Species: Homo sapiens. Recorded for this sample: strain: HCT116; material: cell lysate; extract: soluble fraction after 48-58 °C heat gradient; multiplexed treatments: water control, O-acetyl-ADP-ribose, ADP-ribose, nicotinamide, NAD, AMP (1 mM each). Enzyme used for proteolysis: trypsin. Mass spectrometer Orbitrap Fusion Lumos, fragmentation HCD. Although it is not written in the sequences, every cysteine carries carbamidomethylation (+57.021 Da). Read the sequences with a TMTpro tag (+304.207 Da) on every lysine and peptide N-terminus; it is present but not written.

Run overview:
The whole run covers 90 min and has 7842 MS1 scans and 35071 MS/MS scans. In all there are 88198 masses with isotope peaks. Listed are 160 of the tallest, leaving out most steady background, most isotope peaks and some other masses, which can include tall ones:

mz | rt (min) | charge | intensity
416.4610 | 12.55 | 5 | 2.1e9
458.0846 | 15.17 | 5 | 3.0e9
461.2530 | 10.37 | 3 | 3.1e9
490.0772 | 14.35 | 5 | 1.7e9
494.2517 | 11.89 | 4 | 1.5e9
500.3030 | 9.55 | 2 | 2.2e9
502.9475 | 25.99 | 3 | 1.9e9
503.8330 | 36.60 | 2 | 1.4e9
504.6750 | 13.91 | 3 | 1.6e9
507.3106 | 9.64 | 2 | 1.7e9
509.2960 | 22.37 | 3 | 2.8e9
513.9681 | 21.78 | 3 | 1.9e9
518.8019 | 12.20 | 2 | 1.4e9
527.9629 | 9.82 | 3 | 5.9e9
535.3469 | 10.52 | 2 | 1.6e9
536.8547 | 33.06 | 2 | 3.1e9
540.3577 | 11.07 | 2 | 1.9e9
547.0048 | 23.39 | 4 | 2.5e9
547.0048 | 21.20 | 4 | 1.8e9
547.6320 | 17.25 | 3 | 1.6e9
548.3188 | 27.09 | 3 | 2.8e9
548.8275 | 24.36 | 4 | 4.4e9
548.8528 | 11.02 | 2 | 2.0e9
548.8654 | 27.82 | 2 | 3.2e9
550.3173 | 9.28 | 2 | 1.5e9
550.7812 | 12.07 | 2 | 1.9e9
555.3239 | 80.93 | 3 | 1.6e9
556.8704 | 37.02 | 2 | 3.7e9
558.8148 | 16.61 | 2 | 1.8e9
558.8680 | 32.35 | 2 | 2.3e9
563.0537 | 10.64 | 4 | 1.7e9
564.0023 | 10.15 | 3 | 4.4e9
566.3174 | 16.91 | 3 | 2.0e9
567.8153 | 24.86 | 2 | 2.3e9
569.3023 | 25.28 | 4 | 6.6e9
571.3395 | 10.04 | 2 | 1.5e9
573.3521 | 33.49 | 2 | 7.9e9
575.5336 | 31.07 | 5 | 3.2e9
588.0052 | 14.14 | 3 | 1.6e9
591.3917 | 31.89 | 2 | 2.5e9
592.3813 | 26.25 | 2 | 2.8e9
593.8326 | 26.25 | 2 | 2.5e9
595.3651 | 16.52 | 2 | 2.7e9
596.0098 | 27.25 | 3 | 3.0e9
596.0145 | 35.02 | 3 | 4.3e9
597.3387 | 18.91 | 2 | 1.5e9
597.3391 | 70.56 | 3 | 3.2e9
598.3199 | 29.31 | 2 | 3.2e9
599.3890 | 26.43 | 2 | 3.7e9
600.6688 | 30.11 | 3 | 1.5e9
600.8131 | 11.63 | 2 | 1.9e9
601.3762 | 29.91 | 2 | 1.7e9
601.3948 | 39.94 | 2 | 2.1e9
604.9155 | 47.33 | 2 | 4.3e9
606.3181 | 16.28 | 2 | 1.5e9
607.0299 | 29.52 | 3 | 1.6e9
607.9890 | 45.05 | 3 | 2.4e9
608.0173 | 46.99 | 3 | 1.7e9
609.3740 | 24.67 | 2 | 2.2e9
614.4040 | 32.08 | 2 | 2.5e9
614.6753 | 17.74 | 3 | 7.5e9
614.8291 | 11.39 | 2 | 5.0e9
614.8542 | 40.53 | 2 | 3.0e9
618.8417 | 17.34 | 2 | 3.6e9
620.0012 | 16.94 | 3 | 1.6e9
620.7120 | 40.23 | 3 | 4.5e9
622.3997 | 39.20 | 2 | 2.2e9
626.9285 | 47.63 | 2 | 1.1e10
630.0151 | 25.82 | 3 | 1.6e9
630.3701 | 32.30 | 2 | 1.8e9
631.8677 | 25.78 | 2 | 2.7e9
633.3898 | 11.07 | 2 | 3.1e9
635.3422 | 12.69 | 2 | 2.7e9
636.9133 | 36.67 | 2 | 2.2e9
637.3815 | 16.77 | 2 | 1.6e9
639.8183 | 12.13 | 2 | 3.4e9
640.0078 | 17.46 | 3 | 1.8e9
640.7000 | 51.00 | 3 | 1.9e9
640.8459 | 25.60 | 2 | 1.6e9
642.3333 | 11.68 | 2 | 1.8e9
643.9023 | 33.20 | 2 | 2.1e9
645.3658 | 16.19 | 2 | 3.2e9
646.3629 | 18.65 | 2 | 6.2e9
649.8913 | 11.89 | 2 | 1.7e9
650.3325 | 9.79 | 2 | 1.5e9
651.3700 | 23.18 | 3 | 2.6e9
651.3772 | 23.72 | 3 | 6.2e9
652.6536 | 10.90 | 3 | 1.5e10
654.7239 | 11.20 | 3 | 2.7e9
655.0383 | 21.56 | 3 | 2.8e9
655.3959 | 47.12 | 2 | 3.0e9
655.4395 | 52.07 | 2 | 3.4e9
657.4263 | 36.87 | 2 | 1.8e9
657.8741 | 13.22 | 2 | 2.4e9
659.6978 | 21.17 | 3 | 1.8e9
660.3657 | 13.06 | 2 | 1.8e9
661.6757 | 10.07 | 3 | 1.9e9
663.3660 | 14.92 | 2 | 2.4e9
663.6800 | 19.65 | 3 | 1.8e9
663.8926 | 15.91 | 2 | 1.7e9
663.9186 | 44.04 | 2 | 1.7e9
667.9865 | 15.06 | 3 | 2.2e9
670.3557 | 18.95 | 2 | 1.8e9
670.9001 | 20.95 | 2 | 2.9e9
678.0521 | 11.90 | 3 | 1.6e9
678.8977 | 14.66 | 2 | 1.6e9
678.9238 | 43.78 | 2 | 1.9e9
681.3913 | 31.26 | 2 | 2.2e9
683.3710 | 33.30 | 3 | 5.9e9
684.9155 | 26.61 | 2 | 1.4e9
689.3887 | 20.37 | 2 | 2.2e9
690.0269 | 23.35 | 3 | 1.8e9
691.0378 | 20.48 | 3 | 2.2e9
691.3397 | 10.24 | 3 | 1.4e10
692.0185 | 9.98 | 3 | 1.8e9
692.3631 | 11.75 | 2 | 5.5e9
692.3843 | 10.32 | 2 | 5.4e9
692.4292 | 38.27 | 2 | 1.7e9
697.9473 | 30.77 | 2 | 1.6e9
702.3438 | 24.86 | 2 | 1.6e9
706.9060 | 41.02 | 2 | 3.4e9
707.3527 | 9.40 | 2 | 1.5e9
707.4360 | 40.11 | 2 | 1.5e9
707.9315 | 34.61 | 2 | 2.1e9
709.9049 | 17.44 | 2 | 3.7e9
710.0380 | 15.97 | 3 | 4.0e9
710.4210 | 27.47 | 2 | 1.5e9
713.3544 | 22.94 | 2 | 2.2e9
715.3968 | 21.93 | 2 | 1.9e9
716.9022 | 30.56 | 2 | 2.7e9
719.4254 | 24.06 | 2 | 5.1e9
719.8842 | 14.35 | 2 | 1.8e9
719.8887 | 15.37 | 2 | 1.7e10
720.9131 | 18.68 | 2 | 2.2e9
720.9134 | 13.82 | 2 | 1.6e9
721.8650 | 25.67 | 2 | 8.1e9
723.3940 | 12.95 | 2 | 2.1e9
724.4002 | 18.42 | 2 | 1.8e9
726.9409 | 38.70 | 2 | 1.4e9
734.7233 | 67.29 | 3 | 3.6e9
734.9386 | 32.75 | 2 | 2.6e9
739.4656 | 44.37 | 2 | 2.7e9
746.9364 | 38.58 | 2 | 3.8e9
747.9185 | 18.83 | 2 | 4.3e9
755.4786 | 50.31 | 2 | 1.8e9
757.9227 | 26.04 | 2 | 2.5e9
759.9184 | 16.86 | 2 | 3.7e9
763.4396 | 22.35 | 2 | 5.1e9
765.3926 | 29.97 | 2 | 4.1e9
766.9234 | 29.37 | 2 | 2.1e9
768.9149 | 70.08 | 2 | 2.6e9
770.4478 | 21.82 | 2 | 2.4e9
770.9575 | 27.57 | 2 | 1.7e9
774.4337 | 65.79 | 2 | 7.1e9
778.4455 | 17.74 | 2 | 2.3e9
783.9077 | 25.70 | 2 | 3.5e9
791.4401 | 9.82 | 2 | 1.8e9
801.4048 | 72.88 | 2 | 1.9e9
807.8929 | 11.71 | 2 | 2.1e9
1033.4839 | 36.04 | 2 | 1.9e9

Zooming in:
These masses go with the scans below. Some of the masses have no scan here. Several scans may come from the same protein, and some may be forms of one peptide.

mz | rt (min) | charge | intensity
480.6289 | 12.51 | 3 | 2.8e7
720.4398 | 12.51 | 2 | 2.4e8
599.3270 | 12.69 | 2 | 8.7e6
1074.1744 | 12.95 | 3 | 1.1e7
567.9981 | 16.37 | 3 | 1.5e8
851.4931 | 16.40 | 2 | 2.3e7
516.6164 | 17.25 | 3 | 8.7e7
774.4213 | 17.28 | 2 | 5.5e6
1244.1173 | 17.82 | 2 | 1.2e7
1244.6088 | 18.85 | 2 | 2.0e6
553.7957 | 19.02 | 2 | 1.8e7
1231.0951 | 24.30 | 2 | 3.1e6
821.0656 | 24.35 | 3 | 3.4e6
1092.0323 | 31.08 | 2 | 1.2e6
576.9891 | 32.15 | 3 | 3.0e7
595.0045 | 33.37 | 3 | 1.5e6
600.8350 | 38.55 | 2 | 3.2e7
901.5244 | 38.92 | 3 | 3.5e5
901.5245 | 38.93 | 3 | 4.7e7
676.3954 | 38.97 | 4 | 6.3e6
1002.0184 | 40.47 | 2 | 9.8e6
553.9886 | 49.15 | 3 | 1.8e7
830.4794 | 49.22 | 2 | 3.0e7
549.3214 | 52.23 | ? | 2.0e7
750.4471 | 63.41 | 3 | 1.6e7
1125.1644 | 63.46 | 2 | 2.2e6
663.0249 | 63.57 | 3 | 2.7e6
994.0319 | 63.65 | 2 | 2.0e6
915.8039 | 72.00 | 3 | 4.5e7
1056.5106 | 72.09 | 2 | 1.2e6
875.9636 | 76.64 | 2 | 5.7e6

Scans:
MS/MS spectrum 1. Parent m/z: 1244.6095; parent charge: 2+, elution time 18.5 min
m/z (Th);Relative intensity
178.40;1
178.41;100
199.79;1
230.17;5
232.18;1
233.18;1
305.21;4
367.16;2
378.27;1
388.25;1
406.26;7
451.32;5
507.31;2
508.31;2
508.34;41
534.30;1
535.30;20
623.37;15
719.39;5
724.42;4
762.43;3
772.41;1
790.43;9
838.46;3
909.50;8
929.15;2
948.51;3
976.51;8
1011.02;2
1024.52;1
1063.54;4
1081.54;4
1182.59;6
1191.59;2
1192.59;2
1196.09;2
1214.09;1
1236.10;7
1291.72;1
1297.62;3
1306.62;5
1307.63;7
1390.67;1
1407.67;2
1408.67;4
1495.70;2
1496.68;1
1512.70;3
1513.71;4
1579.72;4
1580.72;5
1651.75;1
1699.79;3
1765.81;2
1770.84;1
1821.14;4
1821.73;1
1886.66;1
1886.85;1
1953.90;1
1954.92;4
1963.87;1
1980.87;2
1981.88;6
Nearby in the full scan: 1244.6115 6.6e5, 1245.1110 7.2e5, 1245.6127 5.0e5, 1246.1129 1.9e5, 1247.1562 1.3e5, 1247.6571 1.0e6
Peak assignments:
ion	m/z
tag ion	305.21
a1	378.27
b1	406.26
y1	451.32
a2	507.31
y2	508.34
b2	535.30
y3	623.37
b4	719.39
y4	724.42
a5	762.43
b5-H2O	772.41
b5	790.43
y5	838.46
y6	909.50
a6	948.51
b6	976.51
y7	1024.52
b7	1063.54
y8	1081.54
y9	1182.59
b8	1191.59
b8 isotope	1192.59
precursor-NH3++	1236.10
y10	1297.62
b9	1306.62
b9 isotope	1307.63
b10	1407.67
y12	1512.70
y12 isotope	1513.71
b12	1579.72
b12 isotope	1580.72
y16	1953.90
b16	1980.87
Top hit: TEPSAWSQDTGDANTN(deam)GK
Confidence: 0.99
Alternative assignments: none
Protein: Protein LYRIC (MTDH, Q86UE4)

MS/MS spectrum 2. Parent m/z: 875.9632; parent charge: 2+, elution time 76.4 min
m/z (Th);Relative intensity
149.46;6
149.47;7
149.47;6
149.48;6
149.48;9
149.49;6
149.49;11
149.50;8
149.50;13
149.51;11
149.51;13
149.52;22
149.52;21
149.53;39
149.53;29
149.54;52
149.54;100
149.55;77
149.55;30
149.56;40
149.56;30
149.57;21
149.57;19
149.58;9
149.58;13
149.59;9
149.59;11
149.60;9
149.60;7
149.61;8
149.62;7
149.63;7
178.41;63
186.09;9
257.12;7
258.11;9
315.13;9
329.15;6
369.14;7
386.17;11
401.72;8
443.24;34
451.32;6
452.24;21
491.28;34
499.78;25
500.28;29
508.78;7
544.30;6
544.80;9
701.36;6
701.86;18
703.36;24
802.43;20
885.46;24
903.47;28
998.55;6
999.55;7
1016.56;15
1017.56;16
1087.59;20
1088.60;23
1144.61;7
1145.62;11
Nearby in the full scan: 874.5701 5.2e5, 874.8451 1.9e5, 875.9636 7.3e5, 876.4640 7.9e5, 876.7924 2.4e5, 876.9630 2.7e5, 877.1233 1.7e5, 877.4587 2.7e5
Peak assignments:
ion	m/z
b2	491.28
b4	703.36
b5	802.43
b6-H2O	885.46
b6	903.47
b7-H2O	998.55
b7-H2O isotope	999.55
b7	1016.56
b7 isotope	1017.56
b8	1087.59
b8 isotope	1088.60
b9	1144.61
Top hit: ADPDVTLAGQEAIF
Confidence: 0.90
Alternative assignments: none
Protein: DNA polymerase epsilon subunit 4 (POLE4, Q9NR33)

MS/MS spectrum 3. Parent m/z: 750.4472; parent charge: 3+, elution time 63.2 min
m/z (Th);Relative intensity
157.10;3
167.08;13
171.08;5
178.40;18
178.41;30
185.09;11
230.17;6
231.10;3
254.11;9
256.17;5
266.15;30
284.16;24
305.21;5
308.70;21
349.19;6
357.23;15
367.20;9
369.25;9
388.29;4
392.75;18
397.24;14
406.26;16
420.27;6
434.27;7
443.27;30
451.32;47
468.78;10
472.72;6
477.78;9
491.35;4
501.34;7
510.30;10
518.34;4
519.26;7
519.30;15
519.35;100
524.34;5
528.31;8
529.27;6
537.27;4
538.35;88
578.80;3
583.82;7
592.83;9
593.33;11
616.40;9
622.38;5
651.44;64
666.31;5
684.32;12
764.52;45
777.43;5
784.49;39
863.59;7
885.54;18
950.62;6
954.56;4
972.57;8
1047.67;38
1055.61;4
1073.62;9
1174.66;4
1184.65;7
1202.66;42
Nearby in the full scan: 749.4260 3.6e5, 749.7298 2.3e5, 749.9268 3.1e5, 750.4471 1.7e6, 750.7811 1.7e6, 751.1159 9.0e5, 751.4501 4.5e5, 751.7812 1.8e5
Peak assignments:
ion	m/z
internal-PS-CO	157.10
internal-PS-H2O	167.08
internal-PS	185.09
internal-TE	231.10
internal-PPA	266.15
internal-PSV	284.16
tag ion	305.21
internal-PPAT	367.20
internal-PSVI	397.24
b1	406.26
y1	451.32
a2	491.35
b2-H2O	501.34
b2	519.35
y7++	524.34
y2	538.35
b3	616.40
y3	651.44
y4	764.52
b5	784.49
y5	863.59
b6	885.54
y6	950.62
b7-H2O	954.56
b7	972.57
y7	1047.67
b8-H2O	1055.61
b8	1073.62
a9	1174.66
b9-H2O	1184.65
b9	1202.66
Top hit: TLPPATSTEPSVILSK
Confidence: 0.99
Alternative assignments: none
Protein: Protein LYRIC (MTDH, Q86UE4)

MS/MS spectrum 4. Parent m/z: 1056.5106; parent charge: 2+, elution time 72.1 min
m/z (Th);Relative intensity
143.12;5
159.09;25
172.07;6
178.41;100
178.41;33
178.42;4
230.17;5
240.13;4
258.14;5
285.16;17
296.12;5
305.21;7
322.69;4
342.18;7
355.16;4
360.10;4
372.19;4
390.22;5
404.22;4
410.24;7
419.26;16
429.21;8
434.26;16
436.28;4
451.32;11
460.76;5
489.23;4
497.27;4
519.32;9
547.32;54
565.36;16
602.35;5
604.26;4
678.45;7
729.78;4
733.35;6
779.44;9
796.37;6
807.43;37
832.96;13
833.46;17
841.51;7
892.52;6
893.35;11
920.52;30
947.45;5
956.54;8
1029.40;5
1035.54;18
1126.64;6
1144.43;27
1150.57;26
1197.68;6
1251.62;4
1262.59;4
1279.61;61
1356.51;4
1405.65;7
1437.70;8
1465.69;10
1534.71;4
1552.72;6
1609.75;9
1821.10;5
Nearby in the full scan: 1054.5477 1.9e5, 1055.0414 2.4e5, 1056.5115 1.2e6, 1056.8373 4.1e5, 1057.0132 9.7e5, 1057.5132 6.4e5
Peak assignments:
ion	m/z
imm(W)	159.09
internal-NG	172.07
y3-H2O	258.14
internal-GLN	285.16
tag ion	305.21
internal-GLNG	342.18
internal-DDE	360.10
y4-H2O	372.19
b1	419.26
internal-PYID	489.23
a2	519.32
b2	547.32
internal-PYIDD	604.26
a4	779.44
b4	807.43
a5	892.52
b5	920.52
b6	1035.54
b7	1150.57
a8	1251.62
b8-NH3	1262.59
b8	1279.61
a9	1437.70
b9	1465.69
b10-H2O	1534.71
b10	1552.72
b11	1609.75
Top hit: NQPYIDDEWSGLNGLS
Confidence: 0.99
Alternative assignments: none
Protein: Protein LYRIC (MTDH, Q86UE4)

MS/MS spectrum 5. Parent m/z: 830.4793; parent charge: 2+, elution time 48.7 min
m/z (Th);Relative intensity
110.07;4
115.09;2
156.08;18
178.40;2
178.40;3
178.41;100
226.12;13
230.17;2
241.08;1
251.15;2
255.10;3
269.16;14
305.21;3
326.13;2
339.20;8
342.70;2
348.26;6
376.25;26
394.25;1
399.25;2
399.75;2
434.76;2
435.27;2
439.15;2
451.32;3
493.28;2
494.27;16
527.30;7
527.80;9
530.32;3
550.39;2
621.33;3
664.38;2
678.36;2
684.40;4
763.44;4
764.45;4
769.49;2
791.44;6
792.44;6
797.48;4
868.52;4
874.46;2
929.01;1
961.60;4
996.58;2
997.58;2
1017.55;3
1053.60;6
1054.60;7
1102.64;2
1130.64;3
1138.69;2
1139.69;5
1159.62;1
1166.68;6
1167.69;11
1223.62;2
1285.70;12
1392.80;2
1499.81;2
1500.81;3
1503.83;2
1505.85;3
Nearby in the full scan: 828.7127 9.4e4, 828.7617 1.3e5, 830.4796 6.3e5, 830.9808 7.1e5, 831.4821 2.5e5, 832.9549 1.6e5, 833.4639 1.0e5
Peak assignments:
ion	m/z
imm(H)	110.07
y1	156.08
y2-H2O	251.15
y2	269.16
tag ion	305.21
internal-LPQ	339.20
a1	348.26
b1	376.25
internal-PGPGLA	493.28
y4	494.27
b3	530.32
y6	664.38
b5	684.40
a6	769.49
b6	797.48
b7	868.52
b8	996.58
b8 isotope	997.58
b9	1053.60
b9 isotope	1054.60
y11	1130.64
a10	1138.69
b10	1166.68
Top hit: APGPGLAQGLPQLH
Confidence: 0.99
Alternative assignments: none
Protein: Leucine-rich repeat-containing protein 47 (LRRC47, Q8N1G4)

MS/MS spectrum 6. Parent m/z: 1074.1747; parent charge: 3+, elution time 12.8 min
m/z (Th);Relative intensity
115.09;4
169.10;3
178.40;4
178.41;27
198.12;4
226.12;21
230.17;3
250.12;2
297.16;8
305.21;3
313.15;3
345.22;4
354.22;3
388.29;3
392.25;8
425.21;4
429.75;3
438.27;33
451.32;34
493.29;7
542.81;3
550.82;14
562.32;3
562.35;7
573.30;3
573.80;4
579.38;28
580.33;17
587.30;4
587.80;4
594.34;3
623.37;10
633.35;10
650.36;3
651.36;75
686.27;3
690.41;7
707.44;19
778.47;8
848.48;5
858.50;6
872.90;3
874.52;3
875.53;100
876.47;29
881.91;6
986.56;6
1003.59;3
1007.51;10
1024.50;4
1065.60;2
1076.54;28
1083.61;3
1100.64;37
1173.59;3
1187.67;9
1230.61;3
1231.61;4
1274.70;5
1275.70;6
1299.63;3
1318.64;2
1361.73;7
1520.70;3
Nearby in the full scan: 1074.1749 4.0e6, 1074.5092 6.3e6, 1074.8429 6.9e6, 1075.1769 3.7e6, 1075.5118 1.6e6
Peak assignments: none
Top hit: no confident match

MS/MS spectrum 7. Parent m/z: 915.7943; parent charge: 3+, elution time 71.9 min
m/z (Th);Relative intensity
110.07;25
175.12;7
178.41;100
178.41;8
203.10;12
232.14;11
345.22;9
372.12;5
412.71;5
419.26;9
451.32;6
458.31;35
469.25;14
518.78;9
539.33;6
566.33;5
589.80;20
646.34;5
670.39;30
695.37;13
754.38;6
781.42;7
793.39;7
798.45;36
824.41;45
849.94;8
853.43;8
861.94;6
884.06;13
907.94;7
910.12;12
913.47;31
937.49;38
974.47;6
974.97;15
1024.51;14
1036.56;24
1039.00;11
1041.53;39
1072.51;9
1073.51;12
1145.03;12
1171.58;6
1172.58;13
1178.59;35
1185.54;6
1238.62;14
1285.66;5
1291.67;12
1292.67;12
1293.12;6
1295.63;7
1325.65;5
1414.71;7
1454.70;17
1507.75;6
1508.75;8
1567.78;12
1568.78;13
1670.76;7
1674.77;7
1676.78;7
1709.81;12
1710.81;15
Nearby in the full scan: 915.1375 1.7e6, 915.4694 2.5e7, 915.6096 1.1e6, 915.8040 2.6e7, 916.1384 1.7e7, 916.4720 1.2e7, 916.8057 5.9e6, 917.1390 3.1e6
Peak assignments:
ion	m/z
imm(H)	110.07
y1	175.12
y2	232.14
y3	345.22
b1	419.26
y4	458.31
b2	566.33
y10++	589.80
y11++	646.34
y6	670.39
b3	695.37
y13++	754.38
y7-NH3	781.42
y7	798.45
b4	824.41
b13-H2O++	907.94
precursor-NH3+++	910.12
y8	913.47
b5	937.49
b14++	974.47
y9-NH3	1024.51
b6	1036.56
y9	1041.53
y10	1178.59
b8	1238.62
y11	1291.67
y11 isotope	1292.67
b9	1325.65
b10	1454.70
y13	1507.75
y13 isotope	1508.75
b11	1567.78
b11 isotope	1568.78
y15	1709.81
y15 isotope	1710.81
Top hit: NFEELVSDSELHQDQPDILGR
Confidence: 0.99
Alternative assignments: none
Protein: Reticulon-3 (RTN3, O95197)

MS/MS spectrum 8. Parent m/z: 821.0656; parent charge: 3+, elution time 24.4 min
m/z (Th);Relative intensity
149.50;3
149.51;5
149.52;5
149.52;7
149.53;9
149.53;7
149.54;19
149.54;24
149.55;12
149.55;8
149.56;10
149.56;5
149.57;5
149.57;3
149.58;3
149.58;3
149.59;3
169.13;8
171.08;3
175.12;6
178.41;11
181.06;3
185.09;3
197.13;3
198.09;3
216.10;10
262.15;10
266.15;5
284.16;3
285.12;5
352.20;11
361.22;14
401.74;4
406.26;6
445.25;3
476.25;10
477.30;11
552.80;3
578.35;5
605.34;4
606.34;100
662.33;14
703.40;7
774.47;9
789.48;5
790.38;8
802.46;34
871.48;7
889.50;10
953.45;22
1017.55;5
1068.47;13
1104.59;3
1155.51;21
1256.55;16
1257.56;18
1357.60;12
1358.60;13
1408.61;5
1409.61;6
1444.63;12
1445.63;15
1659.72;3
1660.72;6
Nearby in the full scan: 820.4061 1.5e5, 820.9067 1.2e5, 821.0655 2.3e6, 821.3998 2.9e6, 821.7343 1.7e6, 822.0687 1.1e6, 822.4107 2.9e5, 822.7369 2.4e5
Peak assignments:
ion	m/z
internal-PV-CO	169.13
y1	175.12
internal-PV	197.13
internal-SQ-H2O	198.09
internal-SQ	216.10
y2	262.15
internal-PVS-H2O	266.15
internal-PVS	284.16
y3	361.22
b1	406.26
y4	476.25
b2	477.30
a3	578.35
b3	606.34
y5	662.33
b4	703.40
a5	774.47
y6	790.38
b5	802.46
b6-H2O	871.48
b6	889.50
y7	953.45
b7	1017.55
y8	1068.47
b8	1104.59
y9	1155.51
y10	1256.55
y10 isotope	1257.56
y11	1357.60
y11 isotope	1358.60
y12	1444.63
y12 isotope	1445.63
y14	1659.72
y14 isotope	1660.72
Top hit: TAEPVSQSTTSDYQWDVSR
Confidence: 0.99
Alternative assignments: none
Protein: Protein LYRIC (MTDH, Q86UE4)

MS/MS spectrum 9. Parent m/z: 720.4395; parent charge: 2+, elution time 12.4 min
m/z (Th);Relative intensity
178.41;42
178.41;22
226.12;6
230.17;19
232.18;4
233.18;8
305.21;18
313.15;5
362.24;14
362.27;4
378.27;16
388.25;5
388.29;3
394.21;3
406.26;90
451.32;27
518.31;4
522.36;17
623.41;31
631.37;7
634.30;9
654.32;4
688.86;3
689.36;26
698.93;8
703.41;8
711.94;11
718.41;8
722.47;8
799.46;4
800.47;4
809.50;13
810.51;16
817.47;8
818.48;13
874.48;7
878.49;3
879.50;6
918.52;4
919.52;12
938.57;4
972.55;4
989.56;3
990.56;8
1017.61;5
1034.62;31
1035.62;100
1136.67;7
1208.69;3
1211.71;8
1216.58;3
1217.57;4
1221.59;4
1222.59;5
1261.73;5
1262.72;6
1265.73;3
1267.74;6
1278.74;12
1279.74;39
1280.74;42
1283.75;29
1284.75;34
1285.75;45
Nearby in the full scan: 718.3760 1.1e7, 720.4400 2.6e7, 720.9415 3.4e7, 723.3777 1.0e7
Peak assignments:
ion	m/z
tag ion	305.21
internal-PQS	313.15
a1	378.27
b1	406.26
y1	451.32
y2	522.36
y3	623.41
b3	631.37
b4	718.41
y4	722.47
b5-H2O	799.46
b5-H2O isotope	800.47
y5	809.50
b5	817.47
b6	918.52
b7	989.56
y7	1034.62
Top hit: TPQSVTAK
Confidence: 0.99
Alternative assignments: none
Protein: Protein LYRIC (MTDH, Q86UE4)

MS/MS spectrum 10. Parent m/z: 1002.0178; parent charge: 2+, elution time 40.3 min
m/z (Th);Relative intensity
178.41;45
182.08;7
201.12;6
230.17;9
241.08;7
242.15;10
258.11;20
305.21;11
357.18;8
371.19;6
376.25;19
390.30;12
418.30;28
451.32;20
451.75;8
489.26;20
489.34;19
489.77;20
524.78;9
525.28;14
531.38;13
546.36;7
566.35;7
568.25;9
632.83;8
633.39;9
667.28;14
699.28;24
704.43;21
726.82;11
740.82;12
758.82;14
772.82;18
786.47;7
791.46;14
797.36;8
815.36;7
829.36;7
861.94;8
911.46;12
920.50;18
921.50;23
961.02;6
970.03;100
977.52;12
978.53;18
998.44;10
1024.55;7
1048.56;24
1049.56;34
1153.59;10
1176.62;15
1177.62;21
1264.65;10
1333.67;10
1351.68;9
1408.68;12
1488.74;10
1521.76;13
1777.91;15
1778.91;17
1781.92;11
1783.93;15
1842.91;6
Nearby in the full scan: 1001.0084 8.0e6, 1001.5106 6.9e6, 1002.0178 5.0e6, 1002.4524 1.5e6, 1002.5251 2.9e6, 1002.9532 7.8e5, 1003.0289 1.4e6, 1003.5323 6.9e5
Peak assignments:
ion	m/z
tag ion	305.21
a1	390.30
b1	418.30
y1	451.32
b2	531.38
y2	566.35
b5-CH4SO	786.47
y5	911.46
precursor-CH4SO++	970.03
y6	1024.55
y7	1153.59
y10-CH4SO	1408.68
b11-CH4SO	1488.74
y11-CH4SO	1521.76
Top hit: ILGM(ox)DELSEEDK
Confidence: 0.80
Alternative assignments: other (0.20)
Protein: ATP synthase F(1) complex subunit beta, mitochondrial (ATP5F1B, P06576), if the peptide is right

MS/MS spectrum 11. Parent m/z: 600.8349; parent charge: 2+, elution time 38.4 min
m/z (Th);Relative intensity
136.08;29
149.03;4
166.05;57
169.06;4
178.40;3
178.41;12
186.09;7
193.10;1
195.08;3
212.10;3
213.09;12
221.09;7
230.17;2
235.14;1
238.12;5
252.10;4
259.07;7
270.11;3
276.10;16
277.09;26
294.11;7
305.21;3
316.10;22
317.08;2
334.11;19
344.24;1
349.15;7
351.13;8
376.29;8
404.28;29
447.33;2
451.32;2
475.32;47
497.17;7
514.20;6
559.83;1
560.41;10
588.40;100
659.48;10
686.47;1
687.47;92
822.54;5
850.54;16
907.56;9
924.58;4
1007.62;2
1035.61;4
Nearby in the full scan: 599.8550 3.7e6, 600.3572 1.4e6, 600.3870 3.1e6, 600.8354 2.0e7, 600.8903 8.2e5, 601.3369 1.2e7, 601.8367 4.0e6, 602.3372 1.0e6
Peak assignments:
ion	m/z
imm(Y)	136.08
y1	166.05
internal-GQ	186.09
internal-YG-CO	193.10
internal-YG	221.09
y2-H2O	276.10
y2-NH3	277.09
y2	294.11
tag ion	305.21
y3-NH3	334.11
internal-YGQ	349.15
y3	351.13
a1	376.29
b1	404.28
a2	447.33
b2	475.32
y4-NH3	497.17
y4	514.20
a3	560.41
b3	588.40
a4	659.48
b4	687.47
a5	822.54
b5	850.54
b6	907.56
a7	1007.62
b7	1035.61
Top hit: VALVYGQM(ox)
Confidence: 0.99
Alternative assignments: none
Protein: ATP synthase F(1) complex subunit beta, mitochondrial (ATP5F1B, P06576)

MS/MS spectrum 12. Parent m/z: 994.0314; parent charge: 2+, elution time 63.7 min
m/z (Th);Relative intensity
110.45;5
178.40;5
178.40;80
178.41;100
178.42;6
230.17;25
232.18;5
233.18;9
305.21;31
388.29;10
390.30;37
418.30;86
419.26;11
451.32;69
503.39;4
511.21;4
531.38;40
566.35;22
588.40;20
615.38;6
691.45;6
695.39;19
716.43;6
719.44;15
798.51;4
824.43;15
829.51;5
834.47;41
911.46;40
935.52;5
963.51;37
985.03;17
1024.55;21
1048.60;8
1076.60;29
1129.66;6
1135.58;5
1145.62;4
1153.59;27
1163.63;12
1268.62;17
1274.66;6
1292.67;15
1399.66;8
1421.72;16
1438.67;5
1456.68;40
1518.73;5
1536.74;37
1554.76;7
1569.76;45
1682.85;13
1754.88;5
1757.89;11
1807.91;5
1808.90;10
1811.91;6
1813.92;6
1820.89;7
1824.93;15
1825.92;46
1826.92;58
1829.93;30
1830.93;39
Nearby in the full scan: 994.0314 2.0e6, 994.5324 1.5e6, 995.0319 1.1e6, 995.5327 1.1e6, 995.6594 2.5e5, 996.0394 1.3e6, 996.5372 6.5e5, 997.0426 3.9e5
Peak assignments:
ion	m/z
tag ion	305.21
a1	390.30
b1	418.30
y1	451.32
a2	503.39
b2	531.38
y2	566.35
b3	588.40
a4	691.45
y3	695.39
b4	719.44
y4	824.43
b5	834.47
y5	911.46
a6	935.52
b6	963.51
precursor-H2O++	985.03
y6	1024.55
a7	1048.60
b7	1076.60
y7-H2O	1135.58
b8-H2O	1145.62
y7	1153.59
b8	1163.63
y8	1268.62
b9-H2O	1274.66
b9	1292.67
y9	1399.66
b10	1421.72
y10-H2O	1438.67
y10	1456.68
b11-H2O	1518.73
b11	1536.74
y11	1569.76
Top hit: ILGMDELSEEDK
Confidence: 0.99
Alternative assignments: none
Protein: ATP synthase F(1) complex subunit beta, mitochondrial (ATP5F1B, P06576)

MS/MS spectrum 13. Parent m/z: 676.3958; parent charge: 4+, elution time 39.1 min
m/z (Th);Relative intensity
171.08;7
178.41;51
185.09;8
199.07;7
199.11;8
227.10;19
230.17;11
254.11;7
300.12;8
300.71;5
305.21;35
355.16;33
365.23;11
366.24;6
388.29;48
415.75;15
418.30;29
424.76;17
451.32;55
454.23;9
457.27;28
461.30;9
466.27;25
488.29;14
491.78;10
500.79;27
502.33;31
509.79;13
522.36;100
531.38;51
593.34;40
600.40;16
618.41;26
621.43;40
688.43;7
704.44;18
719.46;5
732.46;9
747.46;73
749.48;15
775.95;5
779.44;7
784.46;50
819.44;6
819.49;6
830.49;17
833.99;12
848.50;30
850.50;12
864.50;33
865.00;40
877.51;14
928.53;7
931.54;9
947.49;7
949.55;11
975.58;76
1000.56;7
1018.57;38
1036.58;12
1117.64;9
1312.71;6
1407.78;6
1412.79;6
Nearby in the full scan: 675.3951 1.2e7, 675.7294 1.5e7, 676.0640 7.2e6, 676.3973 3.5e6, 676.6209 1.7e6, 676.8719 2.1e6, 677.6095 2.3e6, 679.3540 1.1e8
Peak assignments:
ion	m/z
internal-PE-CO	199.11
internal-PE	227.10
tag ion	305.21
internal-PEQ	355.16
b1	418.30
y1	451.32
internal-PEQV	454.23
y6++	488.29
y2	522.36
b2	531.38
internal-CK	593.34
b3-H2O	600.40
b3	618.41
y3	621.43
y7++	704.44
a4	719.46
y4-NH3	732.46
b4	747.46
y4	749.48
y8-NH3++	775.95
internal-SVCK	779.44
y8++	784.46
internal-CKPE	819.44
b5-H2O	830.49
y9++	833.99
b5	848.50
b10++	864.50
b10++ isotope	865.00
y10++	877.51
b6-H2O	931.54
b6	949.55
y6	975.58
b7-H2O	1018.57
b7	1036.58
b8-H2O	1117.64
Top hit: LISETTSVCKPEQVAK
Confidence: 0.99
Alternative assignments: none
Protein: 3-ketodihydrosphingosine reductase (KDSR, Q06136)

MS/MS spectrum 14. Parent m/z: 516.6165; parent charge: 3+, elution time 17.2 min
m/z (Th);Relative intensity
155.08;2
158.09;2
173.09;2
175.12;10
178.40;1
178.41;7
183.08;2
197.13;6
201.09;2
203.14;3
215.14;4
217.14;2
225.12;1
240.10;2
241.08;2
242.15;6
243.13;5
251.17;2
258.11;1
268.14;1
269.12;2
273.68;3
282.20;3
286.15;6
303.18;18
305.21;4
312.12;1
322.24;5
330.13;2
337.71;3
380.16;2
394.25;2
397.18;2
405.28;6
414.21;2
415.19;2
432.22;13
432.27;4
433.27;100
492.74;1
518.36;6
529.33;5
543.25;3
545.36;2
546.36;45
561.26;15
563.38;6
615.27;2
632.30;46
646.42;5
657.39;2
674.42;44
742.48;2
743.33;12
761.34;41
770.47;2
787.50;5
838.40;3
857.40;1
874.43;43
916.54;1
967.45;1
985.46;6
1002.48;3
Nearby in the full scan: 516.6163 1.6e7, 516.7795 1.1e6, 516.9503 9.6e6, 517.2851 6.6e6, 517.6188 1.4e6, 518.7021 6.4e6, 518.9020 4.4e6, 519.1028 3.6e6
Peak assignments:
ion	m/z
y1-NH3	158.09
internal-EA-CO	173.09
y1	175.12
internal-EA-H2O	183.08
internal-EA	201.09
internal-LE-CO	215.14
internal-LE-H2O	225.12
internal-EQ-H2O	240.10
internal-LQ	242.15
internal-LE	243.13
internal-EQ	258.11
y2-NH3	286.15
y2	303.18
tag ion	305.21
internal-EAE-H2O	312.12
internal-EAE	330.13
a1	405.28
y3-H2O	414.21
y3-NH3	415.19
y3	432.22
b1	433.27
y8-H2O++	492.74
a2	518.36
b2-NH3	529.33
y4-H2O	543.25
b2	546.36
y4	561.26
y5-NH3	615.27
y5	632.30
a3	646.42
b3-NH3	657.39
b3	674.42
y6-H2O	743.33
y6	761.34
b4-NH3	770.47
b4	787.50
y7-NH3	857.40
y7	874.43
b5	916.54
y8-NH3	985.46
y8	1002.48
Top hit: QLQLEAEEQR
Confidence: 0.99
Alternative assignments: none
Protein: Leucine-rich repeat-containing protein 47 (LRRC47, Q8N1G4)

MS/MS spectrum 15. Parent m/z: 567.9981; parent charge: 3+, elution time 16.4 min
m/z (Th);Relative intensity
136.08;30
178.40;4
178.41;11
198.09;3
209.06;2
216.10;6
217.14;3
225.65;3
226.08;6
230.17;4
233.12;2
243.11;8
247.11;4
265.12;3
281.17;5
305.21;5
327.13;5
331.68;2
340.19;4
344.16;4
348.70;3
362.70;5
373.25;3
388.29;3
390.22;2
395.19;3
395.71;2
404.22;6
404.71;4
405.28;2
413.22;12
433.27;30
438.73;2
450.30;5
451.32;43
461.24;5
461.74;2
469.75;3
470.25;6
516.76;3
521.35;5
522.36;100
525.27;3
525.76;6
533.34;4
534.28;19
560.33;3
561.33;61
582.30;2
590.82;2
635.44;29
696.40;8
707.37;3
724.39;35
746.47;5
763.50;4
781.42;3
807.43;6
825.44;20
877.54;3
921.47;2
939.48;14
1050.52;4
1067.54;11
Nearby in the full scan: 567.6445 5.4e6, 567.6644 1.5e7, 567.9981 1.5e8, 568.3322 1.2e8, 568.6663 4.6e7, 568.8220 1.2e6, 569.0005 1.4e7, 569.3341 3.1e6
Peak assignments:
ion	m/z
imm(Y)	136.08
internal-TN-H2O	198.09
internal-TN	216.10
internal-NQ	243.11
internal-YT-H2O	247.11
internal-YT	265.12
tag ion	305.21
internal-TNQ	344.16
a1	405.28
b1	433.27
y1	451.32
y2	522.36
a2	533.34
b2	561.33
y3	635.44
a3	696.40
b3-NH3	707.37
b3	724.39
y4-NH3	746.47
y4	763.50
b4-H2O	807.43
b4	825.44
y5	877.54
b5-H2O	921.47
b5	939.48
b6-NH3	1050.52
b6	1067.54
Top hit: QQYTNQLAK
Confidence: 0.99
Alternative assignments: none
Protein: Syntaxin-7 (STX7, O15400)

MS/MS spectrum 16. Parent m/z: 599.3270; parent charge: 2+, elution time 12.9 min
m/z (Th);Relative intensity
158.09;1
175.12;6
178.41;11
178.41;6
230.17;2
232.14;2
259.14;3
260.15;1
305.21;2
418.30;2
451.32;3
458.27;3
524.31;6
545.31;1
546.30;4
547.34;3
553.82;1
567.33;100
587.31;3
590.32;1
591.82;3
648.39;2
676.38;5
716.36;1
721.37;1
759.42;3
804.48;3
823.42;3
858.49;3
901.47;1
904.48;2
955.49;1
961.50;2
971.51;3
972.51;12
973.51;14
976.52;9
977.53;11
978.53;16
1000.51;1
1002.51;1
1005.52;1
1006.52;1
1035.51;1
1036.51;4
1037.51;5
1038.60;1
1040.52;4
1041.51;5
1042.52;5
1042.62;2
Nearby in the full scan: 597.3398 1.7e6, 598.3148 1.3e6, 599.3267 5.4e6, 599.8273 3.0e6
Peak assignments:
ion	m/z
y1-NH3	158.09
y1	175.12
y2-NH3	259.14
tag ion	305.21
b1	418.30
y4-CH4SO	458.27
b2	547.34
precursor-CH4SO++	567.33
y5-CH4SO	587.31
precursor-H2O++	590.32
a3	648.39
b3	676.38
y6-CH4SO	716.36
b4-CH4SO	759.42
b4	823.42
b5-CH4SO	858.49
b5-H2O	904.48
b6-H2O	1005.52
b6-H2O isotope	1006.52
Top hit: LEEM(ox)VTR
Confidence: 0.90
Alternative assignments: none
Protein: Tumor susceptibility gene 101 protein (TSG101, Q99816)

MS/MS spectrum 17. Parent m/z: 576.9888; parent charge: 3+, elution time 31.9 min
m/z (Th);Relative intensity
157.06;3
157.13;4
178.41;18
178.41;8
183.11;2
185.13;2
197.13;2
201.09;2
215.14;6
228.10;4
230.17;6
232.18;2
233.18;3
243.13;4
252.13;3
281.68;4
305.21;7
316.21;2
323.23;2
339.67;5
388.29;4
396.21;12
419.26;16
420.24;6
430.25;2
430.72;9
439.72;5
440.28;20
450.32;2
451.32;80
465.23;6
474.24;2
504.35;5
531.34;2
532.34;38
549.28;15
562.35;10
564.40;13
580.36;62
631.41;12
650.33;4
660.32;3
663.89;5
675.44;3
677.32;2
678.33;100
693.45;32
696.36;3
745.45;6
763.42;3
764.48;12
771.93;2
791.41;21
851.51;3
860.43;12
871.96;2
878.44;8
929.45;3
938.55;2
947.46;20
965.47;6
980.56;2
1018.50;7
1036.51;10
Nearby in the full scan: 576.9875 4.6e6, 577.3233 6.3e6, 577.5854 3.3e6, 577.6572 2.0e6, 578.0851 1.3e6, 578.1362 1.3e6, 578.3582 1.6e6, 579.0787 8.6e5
Peak assignments:
ion	m/z
internal-AL-CO	157.13
internal-AL	185.13
internal-EL-CO	215.14
internal-EL	243.13
y2-H2O++	281.68
tag ion	305.21
b1	420.24
y1	451.32
b2	549.28
y2-H2O	562.35
y2	580.36
a3	650.33
b3-H2O	660.32
y3-H2O	675.44
b3	678.33
y3	693.45
a4	763.42
y4	764.48
b4	791.41
y5	851.51
b5-H2O	860.43
b5	878.44
y6	938.55
b6-H2O	947.46
b6	965.47
b7-H2O	1018.50
b7	1036.51
Top hit: DEELSSALEK
Confidence: 0.99
Alternative assignments: none
Protein: Tumor susceptibility gene 101 protein (TSG101, Q99816)

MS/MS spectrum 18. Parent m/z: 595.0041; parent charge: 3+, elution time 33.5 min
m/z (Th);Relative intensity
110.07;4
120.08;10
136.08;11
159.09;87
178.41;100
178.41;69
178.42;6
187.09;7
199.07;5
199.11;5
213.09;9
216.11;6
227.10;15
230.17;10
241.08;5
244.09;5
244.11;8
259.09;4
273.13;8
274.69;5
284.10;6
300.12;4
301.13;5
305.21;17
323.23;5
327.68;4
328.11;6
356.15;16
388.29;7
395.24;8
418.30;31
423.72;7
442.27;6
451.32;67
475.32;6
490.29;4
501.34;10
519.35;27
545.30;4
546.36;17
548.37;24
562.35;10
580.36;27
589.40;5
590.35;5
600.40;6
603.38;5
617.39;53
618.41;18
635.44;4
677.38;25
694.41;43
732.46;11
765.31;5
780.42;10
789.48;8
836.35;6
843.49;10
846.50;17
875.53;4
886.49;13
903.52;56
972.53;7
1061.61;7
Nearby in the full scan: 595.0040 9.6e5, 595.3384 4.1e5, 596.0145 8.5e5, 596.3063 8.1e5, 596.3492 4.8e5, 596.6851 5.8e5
Peak assignments:
ion	m/z
imm(W)	159.09
internal-GW-CO	216.11
internal-NE	244.09
internal-GW	244.11
internal-WN-CO	273.13
internal-WN	301.13
tag ion	305.21
b1	418.30
y1	451.32
b2-H2O	501.34
b2	519.35
y2-H2O	562.35
y2	580.36
b3-H2O	600.40
b3	618.41
y3-NH3	677.38
y3	694.41
b4	732.46
b5	789.48
b6	846.50
a7	875.53
b7-NH3	886.49
b7	903.52
Top hit: LTVNGGGWNEK
Confidence: 0.99
Alternative assignments: none
Protein: Protein LYRIC (MTDH, Q86UE4)

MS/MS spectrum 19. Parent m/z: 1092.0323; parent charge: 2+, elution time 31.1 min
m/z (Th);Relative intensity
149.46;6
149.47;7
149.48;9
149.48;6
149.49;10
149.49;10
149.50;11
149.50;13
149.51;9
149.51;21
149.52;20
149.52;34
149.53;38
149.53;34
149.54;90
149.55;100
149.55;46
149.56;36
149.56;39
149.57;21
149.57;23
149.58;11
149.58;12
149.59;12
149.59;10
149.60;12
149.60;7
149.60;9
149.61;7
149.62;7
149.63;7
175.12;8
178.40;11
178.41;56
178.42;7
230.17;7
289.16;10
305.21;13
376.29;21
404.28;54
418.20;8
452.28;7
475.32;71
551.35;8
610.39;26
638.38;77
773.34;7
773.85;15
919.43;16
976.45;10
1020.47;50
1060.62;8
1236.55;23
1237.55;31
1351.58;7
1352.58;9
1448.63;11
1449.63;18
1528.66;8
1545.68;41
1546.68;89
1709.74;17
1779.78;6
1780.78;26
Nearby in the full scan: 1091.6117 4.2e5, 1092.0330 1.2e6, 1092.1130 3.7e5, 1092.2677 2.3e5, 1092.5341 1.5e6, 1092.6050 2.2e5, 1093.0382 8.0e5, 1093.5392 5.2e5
Peak assignments:
ion	m/z
y1	175.12
y2	289.16
tag ion	305.21
a1	376.29
b1	404.28
y3	418.20
b2	475.32
a3	610.39
b3	638.38
y14++	773.34
y8	919.43
y9	1020.47
y11	1236.55
y11 isotope	1237.55
y12	1351.58
y12 isotope	1352.58
y13	1448.63
y13 isotope	1449.63
y14-NH3	1528.66
y14	1545.68
y16	1779.78
Top hit: VAYPPDTDTPGFAEENR
Confidence: 0.99
Alternative assignments: none
Protein: 3-ketodihydrosphingosine reductase (KDSR, Q06136)

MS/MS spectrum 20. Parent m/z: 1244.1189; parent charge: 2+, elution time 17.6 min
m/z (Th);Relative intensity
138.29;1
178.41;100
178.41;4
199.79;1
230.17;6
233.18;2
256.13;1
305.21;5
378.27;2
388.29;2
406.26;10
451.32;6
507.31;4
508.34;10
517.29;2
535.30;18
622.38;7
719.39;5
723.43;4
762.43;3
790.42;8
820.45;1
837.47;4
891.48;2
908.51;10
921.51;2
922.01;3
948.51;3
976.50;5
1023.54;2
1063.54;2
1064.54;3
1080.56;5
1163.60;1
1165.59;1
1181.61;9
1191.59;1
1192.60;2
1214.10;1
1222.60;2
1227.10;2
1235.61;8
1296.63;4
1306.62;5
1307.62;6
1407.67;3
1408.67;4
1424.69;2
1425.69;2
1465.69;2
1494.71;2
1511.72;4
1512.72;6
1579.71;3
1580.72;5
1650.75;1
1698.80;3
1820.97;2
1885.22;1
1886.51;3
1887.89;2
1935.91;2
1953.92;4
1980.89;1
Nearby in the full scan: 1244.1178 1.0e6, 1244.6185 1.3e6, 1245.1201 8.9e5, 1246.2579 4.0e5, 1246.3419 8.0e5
Against scan 1, this peptide measures about 0.98 Da lighter. The peaks in common include that scan's b6, b7, b8, b9, b10, b12, y1 and y2. Shifted by that mass: that scan's y3 to 622.38, y4 to 723.43, y5 to 837.47, y6 to 908.51, y7 to 1023.54.
Peak assignments:
ion	m/z
internal-PSA	256.13
tag ion	305.21
a1	378.27
b1	406.26
y1	451.32
a2	507.31
y2	508.34
b2-H2O	517.29
b2	535.30
y3	622.38
b4	719.39
y4	723.43
a5	762.43
b5	790.42
y5-NH3	820.45
y5	837.47
y6-NH3	891.48
y6	908.51
a6	948.51
b6	976.50
y7	1023.54
b7	1063.54
b7 isotope	1064.54
y8	1080.56
y9-H2O	1163.60
y9	1181.61
b8	1191.59
b8 isotope	1192.60
precursor-NH3++	1235.61
y10	1296.63
b9	1306.62
b9 isotope	1307.62
b10	1407.67
b10 isotope	1408.67
y11	1424.69
y11 isotope	1425.69
y12-NH3	1494.71
y12	1511.72
y12 isotope	1512.72
b12	1579.71
b12 isotope	1580.72
b13	1650.75
y16-NH3	1935.91
Top hit: TEPSAWSQDTGDANTNGK
Confidence: 0.99
Alternative assignments: none
Protein: Protein LYRIC (MTDH, Q86UE4)

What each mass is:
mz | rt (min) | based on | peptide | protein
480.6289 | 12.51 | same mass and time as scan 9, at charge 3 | TPQSVTAK | MTDH
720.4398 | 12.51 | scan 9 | TPQSVTAK | MTDH
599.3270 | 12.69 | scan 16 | LEEM(ox)VTR | TSG101
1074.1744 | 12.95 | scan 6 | unknown | -
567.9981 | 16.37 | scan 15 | QQYTNQLAK | STX7
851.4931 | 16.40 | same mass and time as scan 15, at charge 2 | QQYTNQLAK | STX7
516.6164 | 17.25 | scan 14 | QLQLEAEEQR | LRRC47
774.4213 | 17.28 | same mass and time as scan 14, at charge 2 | QLQLEAEEQR | LRRC47
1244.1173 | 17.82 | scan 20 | TEPSAWSQDTGDANTNGK | MTDH
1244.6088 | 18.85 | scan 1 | TEPSAWSQDTGDANTN(deam)GK | MTDH
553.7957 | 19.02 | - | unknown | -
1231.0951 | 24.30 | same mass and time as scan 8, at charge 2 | TAEPVSQSTTSDYQWDVSR | MTDH
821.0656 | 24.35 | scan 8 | TAEPVSQSTTSDYQWDVSR | MTDH
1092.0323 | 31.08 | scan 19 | VAYPPDTDTPGFAEENR | KDSR
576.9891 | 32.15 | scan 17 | DEELSSALEK | TSG101
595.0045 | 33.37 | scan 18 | LTVNGGGWNEK | MTDH
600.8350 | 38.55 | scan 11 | VALVYGQM(ox) | ATP5F1B
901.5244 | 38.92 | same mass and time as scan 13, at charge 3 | LISETTSVCKPEQVAK | KDSR
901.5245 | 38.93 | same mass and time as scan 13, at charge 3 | LISETTSVCKPEQVAK | KDSR
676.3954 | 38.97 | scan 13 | LISETTSVCKPEQVAK | KDSR
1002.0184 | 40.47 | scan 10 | ILGM(ox)DELSEEDK (uncertain) | ATP5F1B, if the peptide is right
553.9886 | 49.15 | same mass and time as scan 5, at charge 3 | APGPGLAQGLPQLH | LRRC47
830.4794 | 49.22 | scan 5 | APGPGLAQGLPQLH | LRRC47
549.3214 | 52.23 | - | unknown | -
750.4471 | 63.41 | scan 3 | TLPPATSTEPSVILSK | MTDH
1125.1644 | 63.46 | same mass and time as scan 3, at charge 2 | TLPPATSTEPSVILSK | MTDH
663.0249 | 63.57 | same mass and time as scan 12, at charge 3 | ILGMDELSEEDK | ATP5F1B
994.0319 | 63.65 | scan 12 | ILGMDELSEEDK | ATP5F1B
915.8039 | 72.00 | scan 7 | NFEELVSDSELHQDQPDILGR | RTN3
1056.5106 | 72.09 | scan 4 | NQPYIDDEWSGLNGLS | MTDH
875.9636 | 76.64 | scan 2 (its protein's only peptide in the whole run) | ADPDVTLAGQEAIF | POLE4 (rests on one peptide)

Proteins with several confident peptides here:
- Scans 1, 3, 4, 8, 9, 18 and 20: 6 peptides of Protein LYRIC (MTDH, Q86UE4). These scans cover residues 143-150, 279-289, 317-334, 352-386 and 511-526 of its 582 residues.
- Scans 5 and 14: 2 peptides of Leucine-rich repeat-containing protein 47 (LRRC47, Q8N1G4). These scans cover residues 65-78 and 415-424 of its 583 residues.
- Scans 11 and 12: 2 peptides of ATP synthase F(1) complex subunit beta, mitochondrial (ATP5F1B, P06576). These scans cover residues 265-272 and 440-451 of its 529 residues. Scan 10 may belong here too.
- Scans 13 and 19: 2 peptides of 3-ketodihydrosphingosine reductase (KDSR, Q06136). These scans cover residues 213-229 and 237-252 of its 332 residues.
- Scans 16 and 17: 2 peptides of Tumor susceptibility gene 101 protein (TSG101, Q99816). These scans cover residues 270-276 and 295-304 of its 390 residues.